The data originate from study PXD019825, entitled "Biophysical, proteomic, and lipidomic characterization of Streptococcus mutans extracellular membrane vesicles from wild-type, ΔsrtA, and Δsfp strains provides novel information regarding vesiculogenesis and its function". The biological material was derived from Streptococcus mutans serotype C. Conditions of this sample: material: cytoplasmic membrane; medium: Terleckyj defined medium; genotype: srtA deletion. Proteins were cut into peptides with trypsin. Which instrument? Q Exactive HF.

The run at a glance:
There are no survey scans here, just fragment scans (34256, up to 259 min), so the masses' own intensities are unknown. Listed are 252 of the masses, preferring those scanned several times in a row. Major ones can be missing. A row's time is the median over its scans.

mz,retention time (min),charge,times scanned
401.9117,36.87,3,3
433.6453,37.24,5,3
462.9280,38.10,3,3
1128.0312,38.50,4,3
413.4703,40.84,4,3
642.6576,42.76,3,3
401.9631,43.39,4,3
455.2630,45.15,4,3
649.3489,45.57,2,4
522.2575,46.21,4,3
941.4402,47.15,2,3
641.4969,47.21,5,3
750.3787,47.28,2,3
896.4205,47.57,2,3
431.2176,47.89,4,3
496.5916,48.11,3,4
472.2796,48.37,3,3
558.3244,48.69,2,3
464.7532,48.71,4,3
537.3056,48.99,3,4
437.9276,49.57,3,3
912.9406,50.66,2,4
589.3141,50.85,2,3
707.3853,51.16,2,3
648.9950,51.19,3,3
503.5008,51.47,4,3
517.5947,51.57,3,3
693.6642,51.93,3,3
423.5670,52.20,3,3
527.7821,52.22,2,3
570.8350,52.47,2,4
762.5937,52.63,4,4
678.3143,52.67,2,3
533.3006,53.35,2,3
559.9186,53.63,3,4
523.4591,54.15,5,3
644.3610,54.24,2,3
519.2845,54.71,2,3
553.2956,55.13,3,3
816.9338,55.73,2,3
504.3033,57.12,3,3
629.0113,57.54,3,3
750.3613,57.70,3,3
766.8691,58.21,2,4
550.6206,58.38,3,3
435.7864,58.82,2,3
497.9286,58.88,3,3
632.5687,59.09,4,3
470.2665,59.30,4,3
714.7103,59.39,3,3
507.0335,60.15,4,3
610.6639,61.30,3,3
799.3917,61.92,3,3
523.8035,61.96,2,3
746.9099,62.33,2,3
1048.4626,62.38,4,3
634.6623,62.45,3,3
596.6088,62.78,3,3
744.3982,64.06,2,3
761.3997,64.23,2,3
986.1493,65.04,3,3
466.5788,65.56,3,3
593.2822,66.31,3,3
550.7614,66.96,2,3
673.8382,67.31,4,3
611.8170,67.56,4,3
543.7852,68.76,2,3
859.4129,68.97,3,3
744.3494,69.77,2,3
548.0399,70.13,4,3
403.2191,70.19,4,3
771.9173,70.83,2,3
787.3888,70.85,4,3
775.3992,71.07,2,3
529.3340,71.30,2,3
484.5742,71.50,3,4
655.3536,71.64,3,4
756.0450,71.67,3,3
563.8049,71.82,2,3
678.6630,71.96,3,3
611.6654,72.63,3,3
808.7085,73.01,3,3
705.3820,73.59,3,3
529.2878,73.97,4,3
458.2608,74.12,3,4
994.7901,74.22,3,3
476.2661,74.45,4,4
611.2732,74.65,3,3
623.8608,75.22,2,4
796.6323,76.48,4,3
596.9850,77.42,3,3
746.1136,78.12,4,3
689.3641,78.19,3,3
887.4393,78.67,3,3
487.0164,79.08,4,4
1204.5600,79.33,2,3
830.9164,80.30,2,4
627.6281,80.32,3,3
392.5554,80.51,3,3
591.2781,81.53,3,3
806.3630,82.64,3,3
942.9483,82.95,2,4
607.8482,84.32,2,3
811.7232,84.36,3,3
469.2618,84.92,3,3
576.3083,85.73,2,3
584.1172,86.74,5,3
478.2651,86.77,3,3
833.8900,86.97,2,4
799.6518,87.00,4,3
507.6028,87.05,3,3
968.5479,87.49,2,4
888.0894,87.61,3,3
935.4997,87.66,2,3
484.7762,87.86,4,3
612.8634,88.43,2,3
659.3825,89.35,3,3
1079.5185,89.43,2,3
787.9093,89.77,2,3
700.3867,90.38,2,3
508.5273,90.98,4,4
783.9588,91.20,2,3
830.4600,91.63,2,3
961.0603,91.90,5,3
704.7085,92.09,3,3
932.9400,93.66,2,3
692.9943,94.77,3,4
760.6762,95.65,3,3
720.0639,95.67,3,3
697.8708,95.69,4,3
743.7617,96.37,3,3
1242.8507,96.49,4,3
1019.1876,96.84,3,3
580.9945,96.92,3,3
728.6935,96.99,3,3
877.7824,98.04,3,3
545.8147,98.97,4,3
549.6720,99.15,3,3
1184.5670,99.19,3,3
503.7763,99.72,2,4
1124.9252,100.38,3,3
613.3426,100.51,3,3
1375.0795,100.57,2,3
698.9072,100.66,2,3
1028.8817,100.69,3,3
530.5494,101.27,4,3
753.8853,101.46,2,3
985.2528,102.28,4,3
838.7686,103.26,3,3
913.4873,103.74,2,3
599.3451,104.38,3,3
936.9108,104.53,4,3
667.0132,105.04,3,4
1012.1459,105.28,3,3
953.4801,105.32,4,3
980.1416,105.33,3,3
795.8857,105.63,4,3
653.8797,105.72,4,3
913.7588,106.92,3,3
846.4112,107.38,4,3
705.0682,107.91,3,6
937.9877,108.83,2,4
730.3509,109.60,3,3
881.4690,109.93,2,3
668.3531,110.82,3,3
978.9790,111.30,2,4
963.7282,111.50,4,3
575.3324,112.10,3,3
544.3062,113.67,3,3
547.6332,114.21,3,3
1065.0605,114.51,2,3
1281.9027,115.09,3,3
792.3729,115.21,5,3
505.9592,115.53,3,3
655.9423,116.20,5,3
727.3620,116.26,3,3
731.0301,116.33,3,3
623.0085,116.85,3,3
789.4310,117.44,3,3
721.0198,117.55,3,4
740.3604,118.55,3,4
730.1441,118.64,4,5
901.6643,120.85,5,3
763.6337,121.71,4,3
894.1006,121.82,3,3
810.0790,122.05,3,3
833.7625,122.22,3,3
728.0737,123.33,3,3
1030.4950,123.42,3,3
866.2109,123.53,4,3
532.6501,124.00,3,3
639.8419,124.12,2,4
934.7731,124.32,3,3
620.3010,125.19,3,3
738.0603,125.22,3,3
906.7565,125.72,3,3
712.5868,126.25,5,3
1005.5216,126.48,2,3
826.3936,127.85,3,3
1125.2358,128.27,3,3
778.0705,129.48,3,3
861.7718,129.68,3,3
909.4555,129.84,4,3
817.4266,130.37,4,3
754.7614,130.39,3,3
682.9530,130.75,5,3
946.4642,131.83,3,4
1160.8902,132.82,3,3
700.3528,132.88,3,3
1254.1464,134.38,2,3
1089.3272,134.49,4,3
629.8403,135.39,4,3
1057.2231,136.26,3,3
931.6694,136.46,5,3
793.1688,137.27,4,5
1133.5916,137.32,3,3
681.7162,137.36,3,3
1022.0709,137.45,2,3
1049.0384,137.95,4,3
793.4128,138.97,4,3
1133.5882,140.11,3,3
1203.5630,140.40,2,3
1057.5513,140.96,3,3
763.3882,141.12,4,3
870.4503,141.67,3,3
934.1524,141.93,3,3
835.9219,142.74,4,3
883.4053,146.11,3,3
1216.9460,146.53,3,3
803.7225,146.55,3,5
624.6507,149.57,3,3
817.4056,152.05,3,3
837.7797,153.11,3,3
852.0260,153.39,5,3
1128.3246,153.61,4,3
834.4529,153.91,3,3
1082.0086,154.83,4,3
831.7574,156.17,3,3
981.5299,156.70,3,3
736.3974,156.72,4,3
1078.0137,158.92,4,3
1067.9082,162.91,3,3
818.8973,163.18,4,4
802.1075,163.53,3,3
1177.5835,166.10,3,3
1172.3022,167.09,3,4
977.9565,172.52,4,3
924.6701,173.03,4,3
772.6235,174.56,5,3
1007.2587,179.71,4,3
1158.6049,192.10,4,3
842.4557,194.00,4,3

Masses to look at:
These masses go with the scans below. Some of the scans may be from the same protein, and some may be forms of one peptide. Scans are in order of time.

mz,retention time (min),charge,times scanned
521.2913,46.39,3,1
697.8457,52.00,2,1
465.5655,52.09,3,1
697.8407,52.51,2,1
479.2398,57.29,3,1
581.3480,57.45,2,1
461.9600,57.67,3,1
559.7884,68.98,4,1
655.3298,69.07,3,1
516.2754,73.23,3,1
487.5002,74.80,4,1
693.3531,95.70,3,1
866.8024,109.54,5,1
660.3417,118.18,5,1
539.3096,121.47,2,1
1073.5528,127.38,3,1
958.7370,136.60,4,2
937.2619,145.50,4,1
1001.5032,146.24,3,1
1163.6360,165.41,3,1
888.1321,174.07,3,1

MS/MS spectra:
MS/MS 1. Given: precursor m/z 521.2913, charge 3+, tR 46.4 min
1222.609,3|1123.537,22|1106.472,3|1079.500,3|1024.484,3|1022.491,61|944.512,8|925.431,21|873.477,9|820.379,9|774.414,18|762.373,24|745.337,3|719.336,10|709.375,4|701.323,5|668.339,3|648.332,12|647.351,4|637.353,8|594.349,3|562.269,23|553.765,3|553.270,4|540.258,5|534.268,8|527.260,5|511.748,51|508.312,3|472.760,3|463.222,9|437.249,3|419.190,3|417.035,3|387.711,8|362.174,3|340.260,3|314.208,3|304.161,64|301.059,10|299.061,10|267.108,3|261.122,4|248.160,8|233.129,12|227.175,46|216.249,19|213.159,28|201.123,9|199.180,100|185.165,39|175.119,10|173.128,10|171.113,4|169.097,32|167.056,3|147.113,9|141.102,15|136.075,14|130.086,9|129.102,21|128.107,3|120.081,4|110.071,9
ID: LIIVTPYNTKDER
Confidence: confident, 99%
Not ruled out: none found
Source protein: Acetyltransferase (IGS65_007985, A0AAX1K1P1)
Annotated peaks:
1222.609,3 = y10|1123.537,22 = y9|1106.472,3 = ?|1079.500,3 = ?|1024.484,3 = ?|1022.491,61 = y8|944.512,8 = ?|925.431,21 = y7|873.477,9 = ?|820.379,9 = ?|774.414,18 = ?|762.373,24 = y6|745.337,3 = y6-NH3|719.336,10 = internal-PYNTKD|709.375,4 = ?|701.323,5 = ?|668.339,3 = y11++|648.332,12 = y5|647.351,4 = ?|637.353,8 = ?|594.349,3 = ?|562.269,23 = y9++|553.765,3 = y9-NH3++|553.270,4 = y9-H2O++|540.258,5 = ?|534.268,8 = ?|527.260,5 = ?|511.748,51 = y8++|508.312,3 = ?|472.760,3 = ?|463.222,9 = y7++|437.249,3 = ?|419.190,3 = y3|417.035,3 = ?|387.711,8 = ?|362.174,3 = internal-TPY|340.260,3 = b3|314.208,3 = internal-IVT|304.161,64 = y2|301.059,10 = ?|299.061,10 = ?|267.108,3 = ?|261.122,4 = internal-PY|248.160,8 = ?|233.129,12 = internal-PY-CO|227.175,46 = b2|216.249,19 = ?|213.159,28 = internal-IV|201.123,9 = internal-VT|199.180,100 = a2|185.165,39 = internal-IV-CO|175.119,10 = y1|173.128,10 = internal-VT-CO|171.113,4 = ?|169.097,32 = ?|167.056,3 = ?|147.113,9 = ?|141.102,15 = ?|136.075,14 = immonium Y|130.086,9 = ?|129.102,21 = ?|128.107,3 = ?|120.081,4 = ?|110.071,9 = ?

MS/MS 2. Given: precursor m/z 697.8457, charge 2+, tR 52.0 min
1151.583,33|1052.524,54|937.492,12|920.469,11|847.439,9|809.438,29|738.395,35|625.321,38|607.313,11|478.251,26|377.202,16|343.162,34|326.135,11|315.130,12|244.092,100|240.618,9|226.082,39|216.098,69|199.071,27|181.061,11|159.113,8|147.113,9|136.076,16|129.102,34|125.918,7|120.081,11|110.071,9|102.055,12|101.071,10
ID: NEVDQAIFTTEK
Confidence: confident, 99%
Not ruled out: none found
Source protein: Chaperone protein DnaK (dnaK, O06942)
Annotated peaks:
1151.583,33 = y10|1052.524,54 = y9|937.492,12 = y8|920.469,11 = y8-NH3|847.439,9 = ?|809.438,29 = y7|738.395,35 = y6|625.321,38 = y5|607.313,11 = y5-H2O|478.251,26 = y4|377.202,16 = y3|343.162,34 = b3|326.135,11 = b3-NH3|315.130,12 = internal-DQA|244.092,100 = b2|240.618,9 = ?|226.082,39 = b2-H2O|216.098,69 = a2|199.071,27 = ?|181.061,11 = ?|159.113,8 = ?|147.113,9 = y1|136.076,16 = ?|129.102,34 = y1-H2O|125.918,7 = ?|120.081,11 = immonium F|110.071,9 = ?|102.055,12 = immonium E|101.071,10 = immonium Q

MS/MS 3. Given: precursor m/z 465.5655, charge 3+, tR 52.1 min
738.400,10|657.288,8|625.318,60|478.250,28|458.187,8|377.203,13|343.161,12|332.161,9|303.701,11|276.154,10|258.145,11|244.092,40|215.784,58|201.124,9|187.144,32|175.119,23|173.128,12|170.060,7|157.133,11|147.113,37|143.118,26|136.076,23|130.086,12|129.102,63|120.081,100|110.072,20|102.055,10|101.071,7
The same neutral mass as scan 2, in a different charge state and at about the same time. The peaks in common include scan 2's b2, b3, y1, y3, y4, y5 and y6.
ID: NEVDQAIFTTEK
Confidence: confident, 99%
Not ruled out: none found
Source protein: Chaperone protein DnaK (dnaK, O06942)
Annotated peaks:
738.400,10 = y6|657.288,8 = b6|625.318,60 = y5|478.250,28 = y4|458.187,8 = b4|377.203,13 = y3|343.161,12 = b3|332.161,9 = ?|303.701,11 = ?|276.154,10 = y2|258.145,11 = y2-H2O|244.092,40 = b2|215.784,58 = ?|201.124,9 = ?|187.144,32 = ?|175.119,23 = ?|173.128,12 = ?|170.060,7 = ?|157.133,11 = ?|147.113,37 = y1|143.118,26 = ?|136.076,23 = ?|130.086,12 = y1-NH3|129.102,63 = y1-H2O|120.081,100 = immonium F|110.072,20 = ?|102.055,10 = immonium E|101.071,7 = immonium Q

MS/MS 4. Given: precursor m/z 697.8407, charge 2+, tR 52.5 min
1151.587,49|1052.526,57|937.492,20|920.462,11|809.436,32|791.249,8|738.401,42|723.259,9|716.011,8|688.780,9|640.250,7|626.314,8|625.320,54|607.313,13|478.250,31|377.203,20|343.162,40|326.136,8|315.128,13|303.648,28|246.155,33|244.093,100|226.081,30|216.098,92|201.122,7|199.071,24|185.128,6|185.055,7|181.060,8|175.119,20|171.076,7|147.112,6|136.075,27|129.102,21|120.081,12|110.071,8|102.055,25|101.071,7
The same neutral mass as scan 3, in a different charge state and at about the same time. Recurring here: that scan's b2, b3, y1, y3, y4, y5 and y6.
ID: NEVDQAIFTTEK
Confidence: confident, 99%
Not ruled out: none found
Source protein: Chaperone protein DnaK (dnaK, O06942)
Annotated peaks:
1151.587,49 = y10|1052.526,57 = y9|937.492,20 = y8|920.462,11 = y8-NH3|809.436,32 = y7|791.249,8 = ?|738.401,42 = y6|723.259,9 = ?|716.011,8 = ?|688.780,9 = ?|640.250,7 = b6-NH3|626.314,8 = ?|625.320,54 = y5|607.313,13 = y5-H2O|478.250,31 = y4|377.203,20 = y3|343.162,40 = b3|326.136,8 = b3-NH3|315.128,13 = internal-DQA|303.648,28 = ?|246.155,33 = ?|244.093,100 = b2|226.081,30 = b2-H2O|216.098,92 = a2|201.122,7 = ?|199.071,24 = ?|185.128,6 = internal-AI|185.055,7 = ?|181.060,8 = ?|175.119,20 = ?|171.076,7 = ?|147.112,6 = y1|136.075,27 = ?|129.102,21 = y1-H2O|120.081,12 = immonium F|110.071,8 = ?|102.055,25 = immonium E|101.071,7 = immonium Q

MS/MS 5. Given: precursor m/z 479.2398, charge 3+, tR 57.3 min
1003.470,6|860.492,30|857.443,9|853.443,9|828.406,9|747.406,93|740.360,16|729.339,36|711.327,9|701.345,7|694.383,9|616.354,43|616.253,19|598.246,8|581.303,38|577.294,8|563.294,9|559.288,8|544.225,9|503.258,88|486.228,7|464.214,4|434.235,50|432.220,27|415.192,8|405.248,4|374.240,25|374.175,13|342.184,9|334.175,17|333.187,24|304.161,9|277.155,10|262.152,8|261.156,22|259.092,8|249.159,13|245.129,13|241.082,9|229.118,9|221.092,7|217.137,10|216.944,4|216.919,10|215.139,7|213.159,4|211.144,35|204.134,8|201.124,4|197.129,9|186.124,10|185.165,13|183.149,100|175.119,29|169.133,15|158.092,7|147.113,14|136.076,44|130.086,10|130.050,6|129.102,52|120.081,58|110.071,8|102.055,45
ID: IYGVEEEIAQER
Confidence: confident, 99%
Not ruled out: none found
Source protein: ABC transporter ATP-binding protein (IGS65_003035, A0AAX1K418)
Annotated peaks:
1003.470,6 = y8|860.492,30 = ?|857.443,9 = ?|853.443,9 = ?|828.406,9 = ?|747.406,93 = ?|740.360,16 = ?|729.339,36 = ?|711.327,9 = ?|701.345,7 = ?|694.383,9 = ?|616.354,43 = ?|616.253,19 = ?|598.246,8 = ?|581.303,38 = ?|577.294,8 = ?|563.294,9 = ?|559.288,8 = ?|544.225,9 = ?|503.258,88 = y4|486.228,7 = y4-NH3|464.214,4 = ?|434.235,50 = ?|432.220,27 = y3|415.192,8 = y3-NH3|405.248,4 = ?|374.240,25 = ?|374.175,13 = ?|342.184,9 = ?|334.175,17 = b3|333.187,24 = ?|304.161,9 = y2|277.155,10 = b2|262.152,8 = ?|261.156,22 = ?|259.092,8 = ?|249.159,13 = a2|245.129,13 = ?|241.082,9 = ?|229.118,9 = ?|221.092,7 = ?|217.137,10 = ?|216.944,4 = ?|216.919,10 = ?|215.139,7 = ?|213.159,4 = ?|211.144,35 = ?|204.134,8 = ?|201.124,4 = ?|197.129,9 = ?|186.124,10 = ?|185.165,13 = ?|183.149,100 = ?|175.119,29 = y1|169.133,15 = ?|158.092,7 = y1-NH3|147.113,14 = ?|136.076,44 = immonium Y|130.086,10 = ?|130.050,6 = ?|129.102,52 = ?|120.081,58 = ?|110.071,8 = ?|102.055,45 = immonium E
Further peaks fit a co-eluting peptide: LGDKYYLFTASR/3 at m/z 478.59, with y2 262.152, y3 333.187, y4 434.235, b5 577.294, y5 581.303, b6 740.360, b7 853.443

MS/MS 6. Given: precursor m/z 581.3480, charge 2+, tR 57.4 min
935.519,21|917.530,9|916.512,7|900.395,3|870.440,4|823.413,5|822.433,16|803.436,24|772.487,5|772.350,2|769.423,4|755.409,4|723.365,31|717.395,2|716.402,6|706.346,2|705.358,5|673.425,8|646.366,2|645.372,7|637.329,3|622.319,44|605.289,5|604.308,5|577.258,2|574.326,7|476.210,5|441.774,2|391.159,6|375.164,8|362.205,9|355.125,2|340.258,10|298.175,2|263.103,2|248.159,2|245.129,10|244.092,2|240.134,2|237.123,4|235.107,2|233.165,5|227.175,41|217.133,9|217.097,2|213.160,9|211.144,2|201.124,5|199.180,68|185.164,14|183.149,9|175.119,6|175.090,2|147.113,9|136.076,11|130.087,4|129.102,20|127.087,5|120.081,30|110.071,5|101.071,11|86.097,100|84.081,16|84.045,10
Relative to scan 1, the neutral mass is about 400.17 Da lighter. The peaks in common include that scan's b2 and b3. Shifted by that mass: scan 1's y5 to 248.159 (y2 here), y6 to 362.205 (y3 here), y8 to 622.319 (y5 here), y9 to 723.365 (y6 here), y10 to 822.433 (y7 here).
ID: LIIVTPYNTK
Confidence: confident, 99%
Not ruled out: none found
Source protein: Acetyltransferase (IGS65_007985, A0AAX1K1P1)
Annotated peaks:
935.519,21 = y8|917.530,9 = ?|916.512,7 = ?|900.395,3 = ?|870.440,4 = ?|823.413,5 = ?|822.433,16 = y7|803.436,24 = ?|772.487,5 = ?|772.350,2 = ?|769.423,4 = ?|755.409,4 = ?|723.365,31 = y6|717.395,2 = ?|716.402,6 = ?|706.346,2 = y6-NH3|705.358,5 = y6-H2O|673.425,8 = ?|646.366,2 = ?|645.372,7 = ?|637.329,3 = ?|622.319,44 = y5|605.289,5 = y5-NH3|604.308,5 = y5-H2O|577.258,2 = ?|574.326,7 = ?|476.210,5 = internal-TPYN|441.774,2 = ?|391.159,6 = ?|375.164,8 = internal-PYN|362.205,9 = y3|355.125,2 = ?|340.258,10 = b3|298.175,2 = internal-VTP|263.103,2 = ?|248.159,2 = y2|245.129,10 = ?|244.092,2 = ?|240.134,2 = ?|237.123,4 = ?|235.107,2 = ?|233.165,5 = ?|227.175,41 = b2|217.133,9 = ?|217.097,2 = ?|213.160,9 = internal-IV|211.144,2 = ?|201.124,5 = internal-VT|199.180,68 = a2|185.164,14 = internal-IV-CO|183.149,9 = ?|175.119,6 = ?|175.090,2 = ?|147.113,9 = y1|136.076,11 = immonium Y|130.087,4 = y1-NH3|129.102,20 = y1-H2O|127.087,5 = ?|120.081,30 = ?|110.071,5 = ?|101.071,11 = ?|86.097,100 = immonium L/I|84.081,16 = immonium K-NH3|84.045,10 = ?

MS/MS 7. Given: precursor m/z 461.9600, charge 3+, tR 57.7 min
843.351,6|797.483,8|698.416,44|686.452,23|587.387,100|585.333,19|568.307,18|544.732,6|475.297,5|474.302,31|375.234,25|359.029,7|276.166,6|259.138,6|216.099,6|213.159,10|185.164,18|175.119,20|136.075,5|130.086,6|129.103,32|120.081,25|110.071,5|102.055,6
ID: KQLTNLVLVVTR
Confidence: confident, 99%
Not ruled out: none found
Source protein: Xaa-Pro dipeptidase (SMU_497c, Q8DVJ1)
Annotated peaks:
843.351,6 = ?|797.483,8 = b7|698.416,44 = b6|686.452,23 = y6|587.387,100 = y5|585.333,19 = b5|568.307,18 = b5-NH3|544.732,6 = ?|475.297,5 = ?|474.302,31 = y4|375.234,25 = y3|359.029,7 = ?|276.166,6 = y2|259.138,6 = y2-NH3|216.099,6 = internal-TN|213.159,10 = internal-LV|185.164,18 = internal-LV-CO|175.119,20 = y1|136.075,5 = ?|130.086,6 = ?|129.103,32 = ?|120.081,25 = ?|110.071,5 = ?|102.055,6 = ?

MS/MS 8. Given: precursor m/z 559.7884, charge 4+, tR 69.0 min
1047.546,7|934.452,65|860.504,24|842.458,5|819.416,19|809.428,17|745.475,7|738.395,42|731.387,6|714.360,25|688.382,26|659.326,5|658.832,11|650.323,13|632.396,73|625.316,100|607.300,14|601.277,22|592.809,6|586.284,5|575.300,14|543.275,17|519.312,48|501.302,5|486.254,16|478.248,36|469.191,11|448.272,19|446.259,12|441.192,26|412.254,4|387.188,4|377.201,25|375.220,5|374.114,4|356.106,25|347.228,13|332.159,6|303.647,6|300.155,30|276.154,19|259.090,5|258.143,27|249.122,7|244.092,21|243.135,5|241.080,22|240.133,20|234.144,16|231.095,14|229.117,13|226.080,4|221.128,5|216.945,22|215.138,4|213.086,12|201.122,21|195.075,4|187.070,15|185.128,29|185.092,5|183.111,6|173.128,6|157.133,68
Compared with scan 2, this peptide measures about 841.45 Da heavier. Shared peaks include scan 2's y3, y4, y5, y6 and y7.
ID: KEEVDLKNEVDQAIFTTEK
Confidence: confident, 99%
Not ruled out: none found
Source protein: Chaperone protein DnaK (dnaK, O06942)
Annotated peaks:
1047.546,7 = ?|934.452,65 = ?|860.504,24 = ?|842.458,5 = b7|819.416,19 = ?|809.428,17 = y7|745.475,7 = ?|738.395,42 = y6|731.387,6 = ?|714.360,25 = b6|688.382,26 = ?|659.326,5 = ?|658.832,11 = ?|650.323,13 = b11++|632.396,73 = ?|625.316,100 = y5|607.300,14 = y5-H2O|601.277,22 = b5|592.809,6 = b10++|586.284,5 = ?|575.300,14 = ?|543.275,17 = b9++|519.312,48 = ?|501.302,5 = ?|486.254,16 = b4|478.248,36 = y4|469.191,11 = ?|448.272,19 = ?|446.259,12 = ?|441.192,26 = ?|412.254,4 = ?|387.188,4 = b3|377.201,25 = y3|375.220,5 = ?|374.114,4 = ?|356.106,25 = ?|347.228,13 = ?|332.159,6 = ?|303.647,6 = ?|300.155,30 = ?|276.154,19 = y2|259.090,5 = ?|258.143,27 = b2|249.122,7 = ?|244.092,21 = ?|243.135,5 = ?|241.080,22 = ?|240.133,20 = b2-H2O|234.144,16 = ?|231.095,14 = ?|229.117,13 = ?|226.080,4 = ?|221.128,5 = ?|216.945,22 = ?|215.138,4 = ?|213.086,12 = ?|201.122,21 = ?|195.075,4 = ?|187.070,15 = ?|185.128,29 = ?|185.092,5 = b3-H2O++|183.111,6 = ?|173.128,6 = ?|157.133,68 = ?
Further peaks fit a co-eluting peptide: ALDMLEAVEK/2 at m/z 559.79, with b2 185.128, b3 300.155, y3 375.220, y4 446.259, y5 575.300, y6 688.382, y8 934.452

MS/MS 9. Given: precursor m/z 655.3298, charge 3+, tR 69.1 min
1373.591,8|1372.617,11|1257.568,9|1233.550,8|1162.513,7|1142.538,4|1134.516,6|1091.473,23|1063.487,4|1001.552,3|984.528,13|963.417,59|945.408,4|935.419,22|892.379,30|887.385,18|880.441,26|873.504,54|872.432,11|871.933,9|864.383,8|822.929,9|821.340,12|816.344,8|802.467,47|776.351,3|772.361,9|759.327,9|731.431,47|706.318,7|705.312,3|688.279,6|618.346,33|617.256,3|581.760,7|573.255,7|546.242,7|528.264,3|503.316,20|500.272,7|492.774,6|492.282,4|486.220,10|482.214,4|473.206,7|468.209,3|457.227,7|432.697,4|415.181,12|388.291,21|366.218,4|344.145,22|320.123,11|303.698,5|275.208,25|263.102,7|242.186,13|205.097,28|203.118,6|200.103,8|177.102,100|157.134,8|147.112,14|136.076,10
ID: GFDTERDAAQAALDDLKK
Confidence: confident, 99%
Not ruled out: none found
Source protein: Chaperone protein DnaK (dnaK, O06942)
Annotated peaks:
1373.591,8 = ?|1372.617,11 = ?|1257.568,9 = ?|1233.550,8 = b12|1162.513,7 = b11|1142.538,4 = ?|1134.516,6 = a11|1091.473,23 = b10|1063.487,4 = a10|1001.552,3 = ?|984.528,13 = y9-NH3|963.417,59 = b9|945.408,4 = b9-H2O|935.419,22 = a9|892.379,30 = b8|887.385,18 = ?|880.441,26 = y16++|873.504,54 = y8|872.432,11 = y16-NH3++ 13C|871.933,9 = y16-NH3++|864.383,8 = a8|822.929,9 = y15++|821.340,12 = b7|816.344,8 = ?|802.467,47 = y7|776.351,3 = ?|772.361,9 = ?|759.327,9 = ?|731.431,47 = y6|706.318,7 = b6|705.312,3 = ?|688.279,6 = ?|618.346,33 = y5|617.256,3 = ?|581.760,7 = b11++|573.255,7 = ?|546.242,7 = b10++|528.264,3 = ?|503.316,20 = y4|500.272,7 = ?|492.774,6 = y9-NH3++|492.282,4 = y9-H2O++|486.220,10 = ?|482.214,4 = b9++|473.206,7 = b9-H2O++|468.209,3 = ?|457.227,7 = internal-LDDL|432.697,4 = ?|415.181,12 = internal-ALDD|388.291,21 = y3|366.218,4 = y6++|344.145,22 = internal-LDD|320.123,11 = b3|303.698,5 = ?|275.208,25 = y2|263.102,7 = internal-FD|242.186,13 = internal-LK|205.097,28 = b2|203.118,6 = ?|200.103,8 = internal-AQ|177.102,100 = a2|157.134,8 = ?|147.112,14 = y1|136.076,10 = ?

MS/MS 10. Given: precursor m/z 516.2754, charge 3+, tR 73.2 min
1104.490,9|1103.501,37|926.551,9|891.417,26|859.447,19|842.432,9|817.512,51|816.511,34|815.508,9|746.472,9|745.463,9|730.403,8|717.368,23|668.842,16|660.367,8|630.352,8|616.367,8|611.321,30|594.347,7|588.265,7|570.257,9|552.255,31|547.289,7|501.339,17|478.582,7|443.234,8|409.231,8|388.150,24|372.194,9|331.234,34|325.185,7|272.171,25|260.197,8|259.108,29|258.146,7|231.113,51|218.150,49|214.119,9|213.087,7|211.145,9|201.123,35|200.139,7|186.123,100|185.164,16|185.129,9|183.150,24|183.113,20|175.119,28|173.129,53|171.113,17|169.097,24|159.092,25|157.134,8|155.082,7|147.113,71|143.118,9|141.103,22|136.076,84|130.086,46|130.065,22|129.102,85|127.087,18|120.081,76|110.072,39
ID: IPDVRDYELDLAK
Confidence: probable, 90%
Not ruled out: IPDVRDYEDLLAK - unlikely, 5%
Source protein: Acetyltransferase (IGS65_007985, A0AAX1K1P1)
Annotated peaks for the leading candidate:
1104.490,9 = ?|1103.501,37 = ?|926.551,9 = ?|891.417,26 = ?|859.447,19 = ?|842.432,9 = ?|817.512,51 = ?|816.511,34 = ?|815.508,9 = ?|746.472,9 = ?|745.463,9 = ?|730.403,8 = ?|717.368,23 = y12++|668.842,16 = y11++|660.367,8 = ?|630.352,8 = ?|616.367,8 = ?|611.321,30 = ?|594.347,7 = ?|588.265,7 = ?|570.257,9 = ?|552.255,31 = ?|547.289,7 = ?|501.339,17 = ?|478.582,7 = y12+++|443.234,8 = ?|409.231,8 = ?|388.150,24 = ?|372.194,9 = ?|331.234,34 = y3|325.185,7 = ?|272.171,25 = ?|260.197,8 = ?|259.108,29 = ?|258.146,7 = ?|231.113,51 = ?|218.150,49 = y2|214.119,9 = ?|213.087,7 = ?|211.145,9 = b2|201.123,35 = y2-NH3|200.139,7 = y2-H2O|186.123,100 = ?|185.164,16 = ?|185.129,9 = ?|183.150,24 = a2|183.113,20 = ?|175.119,28 = ?|173.129,53 = ?|171.113,17 = ?|169.097,24 = ?|159.092,25 = ?|157.134,8 = ?|155.082,7 = ?|147.113,71 = y1|143.118,9 = ?|141.103,22 = ?|136.076,84 = immonium Y|130.086,46 = y1-NH3|130.065,22 = ?|129.102,85 = y1-H2O|127.087,18 = ?|120.081,76 = ?|110.072,39 = ?

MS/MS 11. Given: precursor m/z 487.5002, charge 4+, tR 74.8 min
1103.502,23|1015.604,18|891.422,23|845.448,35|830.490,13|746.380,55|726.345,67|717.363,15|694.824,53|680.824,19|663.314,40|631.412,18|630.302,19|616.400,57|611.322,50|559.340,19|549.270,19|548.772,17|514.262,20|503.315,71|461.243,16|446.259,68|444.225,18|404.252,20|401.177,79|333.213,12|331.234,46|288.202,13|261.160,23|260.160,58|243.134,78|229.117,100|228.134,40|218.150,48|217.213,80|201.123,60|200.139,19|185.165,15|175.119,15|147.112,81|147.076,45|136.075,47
Compared with scan 10, the neutral mass is about 400.17 Da heavier. Recurring here: scan 10's y1, y2, y3 and y12++. Moved by the same mass: that scan's b2 to 611.322 (b5 here).
ID: DERIPDVRDYELDLAK
Confidence: confident, 99%
Not ruled out: none found
Source protein: Acetyltransferase (IGS65_007985, A0AAX1K1P1)
Annotated peaks:
1103.502,23 = ?|1015.604,18 = ?|891.422,23 = ?|845.448,35 = ?|830.490,13 = ?|746.380,55 = ?|726.345,67 = b6|717.363,15 = y12++|694.824,53 = b11++|680.824,19 = ?|663.314,40 = ?|631.412,18 = ?|630.302,19 = b10++|616.400,57 = ?|611.322,50 = b5|559.340,19 = y5|549.270,19 = b9++ 13C|548.772,17 = b9++|514.262,20 = b4|503.315,71 = ?|461.243,16 = ?|446.259,68 = y4|444.225,18 = ?|404.252,20 = ?|401.177,79 = b3|333.213,12 = ?|331.234,46 = y3|288.202,13 = ?|261.160,23 = ?|260.160,58 = ?|243.134,78 = internal-EL|229.117,100 = internal-LD|228.134,40 = ?|218.150,48 = y2|217.213,80 = ?|201.123,60 = y2-NH3|200.139,19 = y2-H2O|185.165,15 = ?|175.119,15 = ?|147.112,81 = y1|147.076,45 = ?|136.075,47 = immonium Y
Further peaks fit a co-eluting peptide: KFANIGDVIVASVK/3 at m/z 487.62, with y3 333.213, y4 404.252, y5 503.315, y6 616.400, b7 746.380, b8 845.448

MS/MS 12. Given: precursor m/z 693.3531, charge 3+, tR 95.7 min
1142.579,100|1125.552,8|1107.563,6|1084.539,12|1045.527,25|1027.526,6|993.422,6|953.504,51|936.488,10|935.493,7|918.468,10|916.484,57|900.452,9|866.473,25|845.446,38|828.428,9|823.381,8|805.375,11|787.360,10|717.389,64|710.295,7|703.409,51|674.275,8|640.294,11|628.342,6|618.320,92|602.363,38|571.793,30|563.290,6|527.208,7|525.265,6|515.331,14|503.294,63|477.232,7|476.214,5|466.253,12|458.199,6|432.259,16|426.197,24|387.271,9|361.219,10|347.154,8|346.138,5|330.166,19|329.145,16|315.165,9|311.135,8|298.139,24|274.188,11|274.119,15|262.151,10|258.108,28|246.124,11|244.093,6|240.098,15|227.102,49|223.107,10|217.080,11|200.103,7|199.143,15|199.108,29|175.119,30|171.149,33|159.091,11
ID: SSTAFSELLPEAQVDAAVSR
Confidence: confident, 99%
Not ruled out: none found
Source protein: Acetyltransferase (IGS65_007985, A0AAX1K1P1)
Annotated peaks:
1142.579,100 = y11|1125.552,8 = y11-NH3|1107.563,6 = ?|1084.539,12 = ?|1045.527,25 = y10|1027.526,6 = ?|993.422,6 = ?|953.504,51 = ?|936.488,10 = ?|935.493,7 = ?|918.468,10 = ?|916.484,57 = y9|900.452,9 = ?|866.473,25 = ?|845.446,38 = y8|828.428,9 = y8-NH3|823.381,8 = b8|805.375,11 = b8-H2O|787.360,10 = ?|717.389,64 = y7|710.295,7 = b7|703.409,51 = ?|674.275,8 = ?|640.294,11 = internal-PEAQVD|628.342,6 = y12++|618.320,92 = y6|602.363,38 = ?|571.793,30 = y11++|563.290,6 = ?|527.208,7 = ?|525.265,6 = internal-PEAQV|515.331,14 = ?|503.294,63 = y5|477.232,7 = internal-FSEL|476.214,5 = b5-H2O|466.253,12 = ?|458.199,6 = ?|432.259,16 = y4|426.197,24 = internal-PEAQ|387.271,9 = ?|361.219,10 = y3|347.154,8 = b4|346.138,5 = ?|330.166,19 = internal-SEL|329.145,16 = b4-H2O|315.165,9 = ?|311.135,8 = ?|298.139,24 = internal-PEA|274.188,11 = ?|274.119,15 = ?|262.151,10 = y2|258.108,28 = b3-H2O|246.124,11 = ?|244.093,6 = ?|240.098,15 = ?|227.102,49 = internal-PE|223.107,10 = ?|217.080,11 = internal-SE|200.103,7 = internal-AQ|199.143,15 = ?|199.108,29 = internal-PE-CO|175.119,30 = y1|171.149,33 = ?|159.091,11 = ?
Further peaks fit a co-eluting peptide: VVSWYDNEMSYTSQLVR/3 at m/z 692.99, with b2 199.143, y2 274.188, y3 387.271, y4 515.331, y5 602.363, y6 703.409, y7 866.473, y8 953.504, y9 1084.539

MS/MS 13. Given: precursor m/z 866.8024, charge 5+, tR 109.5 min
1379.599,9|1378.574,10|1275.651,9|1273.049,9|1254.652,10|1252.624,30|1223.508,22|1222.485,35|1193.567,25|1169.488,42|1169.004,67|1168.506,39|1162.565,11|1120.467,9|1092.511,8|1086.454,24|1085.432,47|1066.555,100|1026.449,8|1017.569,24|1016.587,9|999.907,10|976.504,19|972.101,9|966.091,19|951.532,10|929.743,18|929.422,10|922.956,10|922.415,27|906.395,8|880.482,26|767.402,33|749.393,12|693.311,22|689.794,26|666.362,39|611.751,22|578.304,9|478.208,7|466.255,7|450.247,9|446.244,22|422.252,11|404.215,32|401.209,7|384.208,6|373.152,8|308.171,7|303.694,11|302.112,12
ID: KYQFVTIADWYQAAVAHPEIWTESDGVHYNDSSDEGAK picked at isotope +2
Confidence: probable, 85%
Not ruled out: none found
Source protein: Acetyltransferase (IGS65_007985, A0AAX1K1P1)
Annotated peaks:
1379.599,9 = ?|1378.574,10 = y13|1275.651,9 = ?|1273.049,9 = ?|1254.652,10 = ?|1252.624,30 = b10|1223.508,22 = ?|1222.485,35 = y11|1193.567,25 = ?|1169.488,42 = ?|1169.004,67 = y21++ 13C|1168.506,39 = y21++|1162.565,11 = ?|1120.467,9 = ?|1092.511,8 = ?|1086.454,24 = ?|1085.432,47 = y10|1066.555,100 = b9|1026.449,8 = ?|1017.569,24 = ?|1016.587,9 = ?|999.907,10 = ?|976.504,19 = ?|972.101,9 = ?|966.091,19 = ?|951.532,10 = b8|929.743,18 = ?|929.422,10 = ?|922.956,10 = ?|922.415,27 = ?|906.395,8 = ?|880.482,26 = b7|767.402,33 = b6|749.393,12 = b6-H2O|693.311,22 = y7|689.794,26 = y13++|666.362,39 = b5|611.751,22 = y11++|578.304,9 = ?|478.208,7 = internal-WYQ|466.255,7 = ?|450.247,9 = ?|446.244,22 = ?|422.252,11 = ?|404.215,32 = y4|401.209,7 = ?|384.208,6 = b6++|373.152,8 = internal-ADW|308.171,7 = internal-VAH|303.694,11 = ?|302.112,12 = internal-DW

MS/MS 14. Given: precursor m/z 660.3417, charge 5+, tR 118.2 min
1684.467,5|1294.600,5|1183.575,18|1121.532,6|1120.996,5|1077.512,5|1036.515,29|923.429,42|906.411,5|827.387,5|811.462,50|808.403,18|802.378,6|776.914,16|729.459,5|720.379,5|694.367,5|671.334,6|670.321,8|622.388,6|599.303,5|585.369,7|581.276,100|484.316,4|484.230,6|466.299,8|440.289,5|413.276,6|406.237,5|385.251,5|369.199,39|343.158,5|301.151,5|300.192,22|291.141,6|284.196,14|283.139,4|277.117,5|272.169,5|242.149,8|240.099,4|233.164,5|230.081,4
ID: TVVLAVGVNSVEGYKDNIQQFIDNLPDGHR
Confidence: probable, 90%
Not ruled out: none found
Source protein: Acetyltransferase (IGS65_007985, A0AAX1K1P1)
Annotated peaks:
1684.467,5 = ?|1294.600,5 = y11-NH3|1183.575,18 = y10|1121.532,6 = y19-NH3++|1120.996,5 = ?|1077.512,5 = ?|1036.515,29 = y9|923.429,42 = y8|906.411,5 = y8-NH3|827.387,5 = ?|811.462,50 = ?|808.403,18 = y7|802.378,6 = ?|776.914,16 = ?|729.459,5 = ?|720.379,5 = ?|694.367,5 = y6|671.334,6 = ?|670.321,8 = ?|622.388,6 = b7-H2O|599.303,5 = ?|585.369,7 = ?|581.276,100 = y5|484.316,4 = b5|484.230,6 = y4|466.299,8 = b5-H2O|440.289,5 = ?|413.276,6 = b4|406.237,5 = ?|385.251,5 = ?|369.199,39 = y3|343.158,5 = internal-DNI|301.151,5 = internal-VNS|300.192,22 = b3|291.141,6 = y5++|284.196,14 = internal-VLA|283.139,4 = internal-VNS-H2O|277.117,5 = ?|272.169,5 = ?|242.149,8 = internal-IQ|240.099,4 = ?|233.164,5 = ?|230.081,4 = ?

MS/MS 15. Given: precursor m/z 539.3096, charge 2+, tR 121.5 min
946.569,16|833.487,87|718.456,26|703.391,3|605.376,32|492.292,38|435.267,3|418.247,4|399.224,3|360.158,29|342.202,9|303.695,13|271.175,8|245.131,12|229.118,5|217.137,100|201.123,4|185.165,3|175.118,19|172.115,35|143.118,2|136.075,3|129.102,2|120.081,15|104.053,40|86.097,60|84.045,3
ID: MIDLLGFLR
Confidence: confident, 99%
Not ruled out: none found
Source protein: Acetyltransferase (IGS65_007985, A0AAX1K1P1)
Annotated peaks:
946.569,16 = y8|833.487,87 = y7|718.456,26 = y6|703.391,3 = ?|605.376,32 = y5|492.292,38 = y4|435.267,3 = y3|418.247,4 = y3-NH3|399.224,3 = internal-DLLG|360.158,29 = b3|342.202,9 = internal-IDL|303.695,13 = ?|271.175,8 = y2-NH3|245.131,12 = b2|229.118,5 = internal-ID|217.137,100 = a2|201.123,4 = internal-ID-CO|185.165,3 = ?|175.118,19 = y1|172.115,35 = ?|143.118,2 = ?|136.075,3 = ?|129.102,2 = ?|120.081,15 = immonium F|104.053,40 = immonium M|86.097,60 = immonium L/I|84.045,3 = ?

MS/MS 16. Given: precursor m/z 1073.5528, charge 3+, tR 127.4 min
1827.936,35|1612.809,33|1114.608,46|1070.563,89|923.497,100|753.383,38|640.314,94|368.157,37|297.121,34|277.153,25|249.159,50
ID: IYGTTEALSDLNLTIENGEIFGLIGHNGAGK picked at isotope +1
Confidence: possible, 55%
Not ruled out: none found
Source protein: ABC transporter ATP-binding protein (IGS65_003035, A0AAX1K418), if the peptide is right
Annotated peaks:
1827.936,35 = ?|1612.809,33 = y16|1114.608,46 = ?|1070.563,89 = y11|923.497,100 = y10|753.383,38 = y8|640.314,94 = y7|368.157,37 = ?|297.121,34 = ?|277.153,25 = b2|249.159,50 = a2

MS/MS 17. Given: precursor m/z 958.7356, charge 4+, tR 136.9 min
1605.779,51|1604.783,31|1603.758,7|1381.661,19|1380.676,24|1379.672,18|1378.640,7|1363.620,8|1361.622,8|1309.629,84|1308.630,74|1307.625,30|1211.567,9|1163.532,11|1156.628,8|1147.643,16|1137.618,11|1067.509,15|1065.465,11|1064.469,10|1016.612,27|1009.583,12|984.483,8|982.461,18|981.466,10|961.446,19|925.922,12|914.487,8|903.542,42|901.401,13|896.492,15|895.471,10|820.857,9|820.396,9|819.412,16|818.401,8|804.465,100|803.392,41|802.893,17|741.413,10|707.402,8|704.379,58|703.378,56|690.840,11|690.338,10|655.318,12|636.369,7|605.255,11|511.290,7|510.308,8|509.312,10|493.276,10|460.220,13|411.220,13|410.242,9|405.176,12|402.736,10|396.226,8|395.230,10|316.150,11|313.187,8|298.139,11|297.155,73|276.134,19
ID: SLLDQC[Carbamidomethyl]VDHILSINKTNIEIQKGNFTSWWENK picked at isotope +1
Confidence: unlikely, 30%
Not ruled out: none found
Source protein: Lsa family ABC-F type ribosomal protection (lsa(E), A0A7T1X4Q5), if the peptide is right
Annotated peaks:
1605.779,51 = ?|1604.783,31 = ?|1603.758,7 = ?|1381.661,19 = b12|1380.676,24 = ?|1379.672,18 = ?|1378.640,7 = y11-H2O|1363.620,8 = ?|1361.622,8 = ?|1309.629,84 = ?|1308.630,74 = ?|1307.625,30 = ?|1211.567,9 = y9|1163.532,11 = b10-H2O|1156.628,8 = ?|1147.643,16 = ?|1137.618,11 = ?|1067.509,15 = ?|1065.465,11 = ?|1064.469,10 = ?|1016.612,27 = ?|1009.583,12 = ?|984.483,8 = ?|982.461,18 = ?|981.466,10 = ?|961.446,19 = ?|925.922,12 = ?|914.487,8 = ?|903.542,42 = ?|901.401,13 = ?|896.492,15 = ?|895.471,10 = ?|820.857,9 = ?|820.396,9 = ?|819.412,16 = y13++|818.401,8 = ?|804.465,100 = ?|803.392,41 = ?|802.893,17 = ?|741.413,10 = ?|707.402,8 = ?|704.379,58 = ?|703.378,56 = ?|690.840,11 = ?|690.338,10 = ?|655.318,12 = ?|636.369,7 = ?|605.255,11 = ?|511.290,7 = ?|510.308,8 = ?|509.312,10 = ?|493.276,10 = ?|460.220,13 = ?|411.220,13 = b4-H2O|410.242,9 = ?|405.176,12 = ?|402.736,10 = ?|396.226,8 = ?|395.230,10 = ?|316.150,11 = ?|313.187,8 = ?|298.139,11 = ?|297.155,73 = ?|276.134,19 = ?

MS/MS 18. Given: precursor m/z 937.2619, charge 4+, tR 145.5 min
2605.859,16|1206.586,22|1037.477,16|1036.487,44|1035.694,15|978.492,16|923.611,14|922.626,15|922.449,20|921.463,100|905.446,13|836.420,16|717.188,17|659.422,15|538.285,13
ID: QKVIVIGALIPN[Deamidated]PDIWILDEPLTGLDPQASYDLK
Confidence: possible, 40%
Not ruled out: QKVIVIGALIPNPDIWILDEPLTGLDPQASYDLK picked at isotope +1 - unlikely, 15%
Source protein: ABC transporter ATP-binding protein (IGS65_003035, A0AAX1K418), if the peptide is right
Annotated peaks for the leading candidate:
2605.859,16 = ?|1206.586,22 = y11|1037.477,16 = ?|1036.487,44 = y9|1035.694,15 = b10|978.492,16 = ?|923.611,14 = ?|922.626,15 = b9|922.449,20 = ?|921.463,100 = y8|905.446,13 = ?|836.420,16 = ?|717.188,17 = ?|659.422,15 = ?|538.285,13 = y4

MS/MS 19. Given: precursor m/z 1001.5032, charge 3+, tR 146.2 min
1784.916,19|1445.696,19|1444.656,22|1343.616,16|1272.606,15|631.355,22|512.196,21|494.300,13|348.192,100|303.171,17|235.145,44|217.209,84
ID: IAYVPDSPDIFLNLTAYEYWHFLSK
Confidence: probable, 90%
Not ruled out: none found
Source protein: ABC transporter ATP-binding protein (IGS65_003035, A0AAX1K418)
Annotated peaks:
1784.916,19 = y14|1445.696,19 = ?|1444.656,22 = ?|1343.616,16 = y10|1272.606,15 = y9|631.355,22 = y5|512.196,21 = internal-PDSPD|494.300,13 = y4|348.192,100 = b3|303.171,17 = ?|235.145,44 = ?|217.209,84 = ?

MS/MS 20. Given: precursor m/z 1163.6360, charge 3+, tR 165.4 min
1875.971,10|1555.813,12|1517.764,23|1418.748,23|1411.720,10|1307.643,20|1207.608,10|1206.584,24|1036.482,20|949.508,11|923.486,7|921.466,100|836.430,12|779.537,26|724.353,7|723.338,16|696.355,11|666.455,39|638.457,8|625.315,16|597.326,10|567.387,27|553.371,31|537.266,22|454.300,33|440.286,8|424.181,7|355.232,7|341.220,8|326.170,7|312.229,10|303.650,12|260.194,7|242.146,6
ID: VIVIGALIPNPDIWILDEPLTGLDPQASYDLK
Confidence: probable, 90%
Not ruled out: none found
Source protein: ABC transporter ATP-binding protein (IGS65_003035, A0AAX1K418)
Annotated peaks:
1875.971,10 = ?|1555.813,12 = ?|1517.764,23 = y14|1418.748,23 = ?|1411.720,10 = ?|1307.643,20 = y12|1207.608,10 = ?|1206.584,24 = y11|1036.482,20 = y9|949.508,11 = ?|923.486,7 = ?|921.466,100 = y8|836.430,12 = ?|779.537,26 = b8|724.353,7 = ?|723.338,16 = ?|696.355,11 = y6|666.455,39 = b7|638.457,8 = a7|625.315,16 = y5|597.326,10 = internal-PLTGLD|567.387,27 = ?|553.371,31 = b6|537.266,22 = internal-PNPDI|454.300,33 = ?|440.286,8 = ?|424.181,7 = internal-PNPD|355.232,7 = internal-IGAL|341.220,8 = internal-VIGA|326.170,7 = internal-PDI|312.229,10 = b3|303.650,12 = ?|260.194,7 = y2|242.146,6 = ?

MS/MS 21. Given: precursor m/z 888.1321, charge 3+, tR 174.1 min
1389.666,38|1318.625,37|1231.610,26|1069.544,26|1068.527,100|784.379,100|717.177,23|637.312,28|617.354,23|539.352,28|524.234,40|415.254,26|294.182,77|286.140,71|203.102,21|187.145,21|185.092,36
ID: TTTISLLTSIIEASYGNIFIDDFK
Confidence: probable, 90%
Not ruled out: none found
Source protein: ABC transporter ATP-binding protein (IGS65_003035, A0AAX1K418)
Annotated peaks:
1389.666,38 = y12|1318.625,37 = y11|1231.610,26 = y10|1069.544,26 = ?|1068.527,100 = y9|784.379,100 = y6|717.177,23 = ?|637.312,28 = y5|617.354,23 = b6|539.352,28 = ?|524.234,40 = y4|415.254,26 = internal-TISL|294.182,77 = y2|286.140,71 = b3-H2O|203.102,21 = b2|187.145,21 = ?|185.092,36 = b2-H2O

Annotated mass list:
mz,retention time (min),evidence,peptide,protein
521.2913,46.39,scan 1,LIIVTPYNTKDER,Acetyltransferase (A0AAX1K1P1)
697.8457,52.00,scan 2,NEVDQAIFTTEK,dnaK
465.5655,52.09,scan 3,NEVDQAIFTTEK,dnaK
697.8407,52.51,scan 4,NEVDQAIFTTEK,dnaK
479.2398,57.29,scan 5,IYGVEEEIAQER,ABC transporter ATP-binding protein (A0AAX1K418)
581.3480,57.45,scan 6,LIIVTPYNTK,Acetyltransferase (A0AAX1K1P1)
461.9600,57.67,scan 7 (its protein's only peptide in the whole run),KQLTNLVLVVTR,Xaa-Pro dipeptidase (Q8DVJ1) (rests on one peptide)
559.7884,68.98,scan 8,KEEVDLKNEVDQAIFTTEK,dnaK
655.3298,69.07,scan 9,GFDTERDAAQAALDDLKK,dnaK
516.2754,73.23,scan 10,IPDVRDYELDLAK,Acetyltransferase (A0AAX1K1P1)
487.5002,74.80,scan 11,DERIPDVRDYELDLAK,Acetyltransferase (A0AAX1K1P1)
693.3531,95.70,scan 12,SSTAFSELLPEAQVDAAVSR,Acetyltransferase (A0AAX1K1P1)
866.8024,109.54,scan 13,KYQFVTIADWYQAAVAHPEIWTESDGVHYNDSSDEGAK picked at isotope +2,Acetyltransferase (A0AAX1K1P1)
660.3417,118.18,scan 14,TVVLAVGVNSVEGYKDNIQQFIDNLPDGHR,Acetyltransferase (A0AAX1K1P1)
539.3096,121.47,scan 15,MIDLLGFLR,Acetyltransferase (A0AAX1K1P1)
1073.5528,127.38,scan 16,IYGTTEALSDLNLTIENGEIFGLIGHNGAGK picked at isotope +1 (uncertain),"ABC transporter ATP-binding protein (A0AAX1K418), if the peptide is right"
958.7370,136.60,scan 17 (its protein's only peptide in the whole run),SLLDQC[Carbamidomethyl]VDHILSINKTNIEIQKGNFTSWWENK picked at isotope +1 (only a guess),"lsa(E), if the peptide is right (rests on one peptide)"
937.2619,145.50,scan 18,QKVIVIGALIPN[Deamidated]PDIWILDEPLTGLDPQASYDLK (only a guess),"ABC transporter ATP-binding protein (A0AAX1K418), if the peptide is right"
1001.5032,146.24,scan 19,IAYVPDSPDIFLNLTAYEYWHFLSK,ABC transporter ATP-binding protein (A0AAX1K418)
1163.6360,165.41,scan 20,VIVIGALIPNPDIWILDEPLTGLDPQASYDLK,ABC transporter ATP-binding protein (A0AAX1K418)
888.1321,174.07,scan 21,TTTISLLTSIIEASYGNIFIDDFK,ABC transporter ATP-binding protein (A0AAX1K418)

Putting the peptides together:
- Scans 1, 6, 10, 11, 12, 13, 14 and 15: 8 peptides of Acetyltransferase (IGS65_007985, A0AAX1K1P1). These scans cover residues 58-66, 439-458 and 479-572 of its 596 residues.
- Scans 2, 3, 4, 8 and 9: 3 peptides of Chaperone protein DnaK (dnaK, O06942). These scans cover residues 500-518 and 527-544 of its 612 residues.
- Scans 5, 19, 20 and 21: 4 peptides of ABC transporter ATP-binding protein (IGS65_003035, A0AAX1K418). These scans cover residues 41-64, 76-112 and 141-172 of its 248 residues. Scans 16 and 18 may belong here too.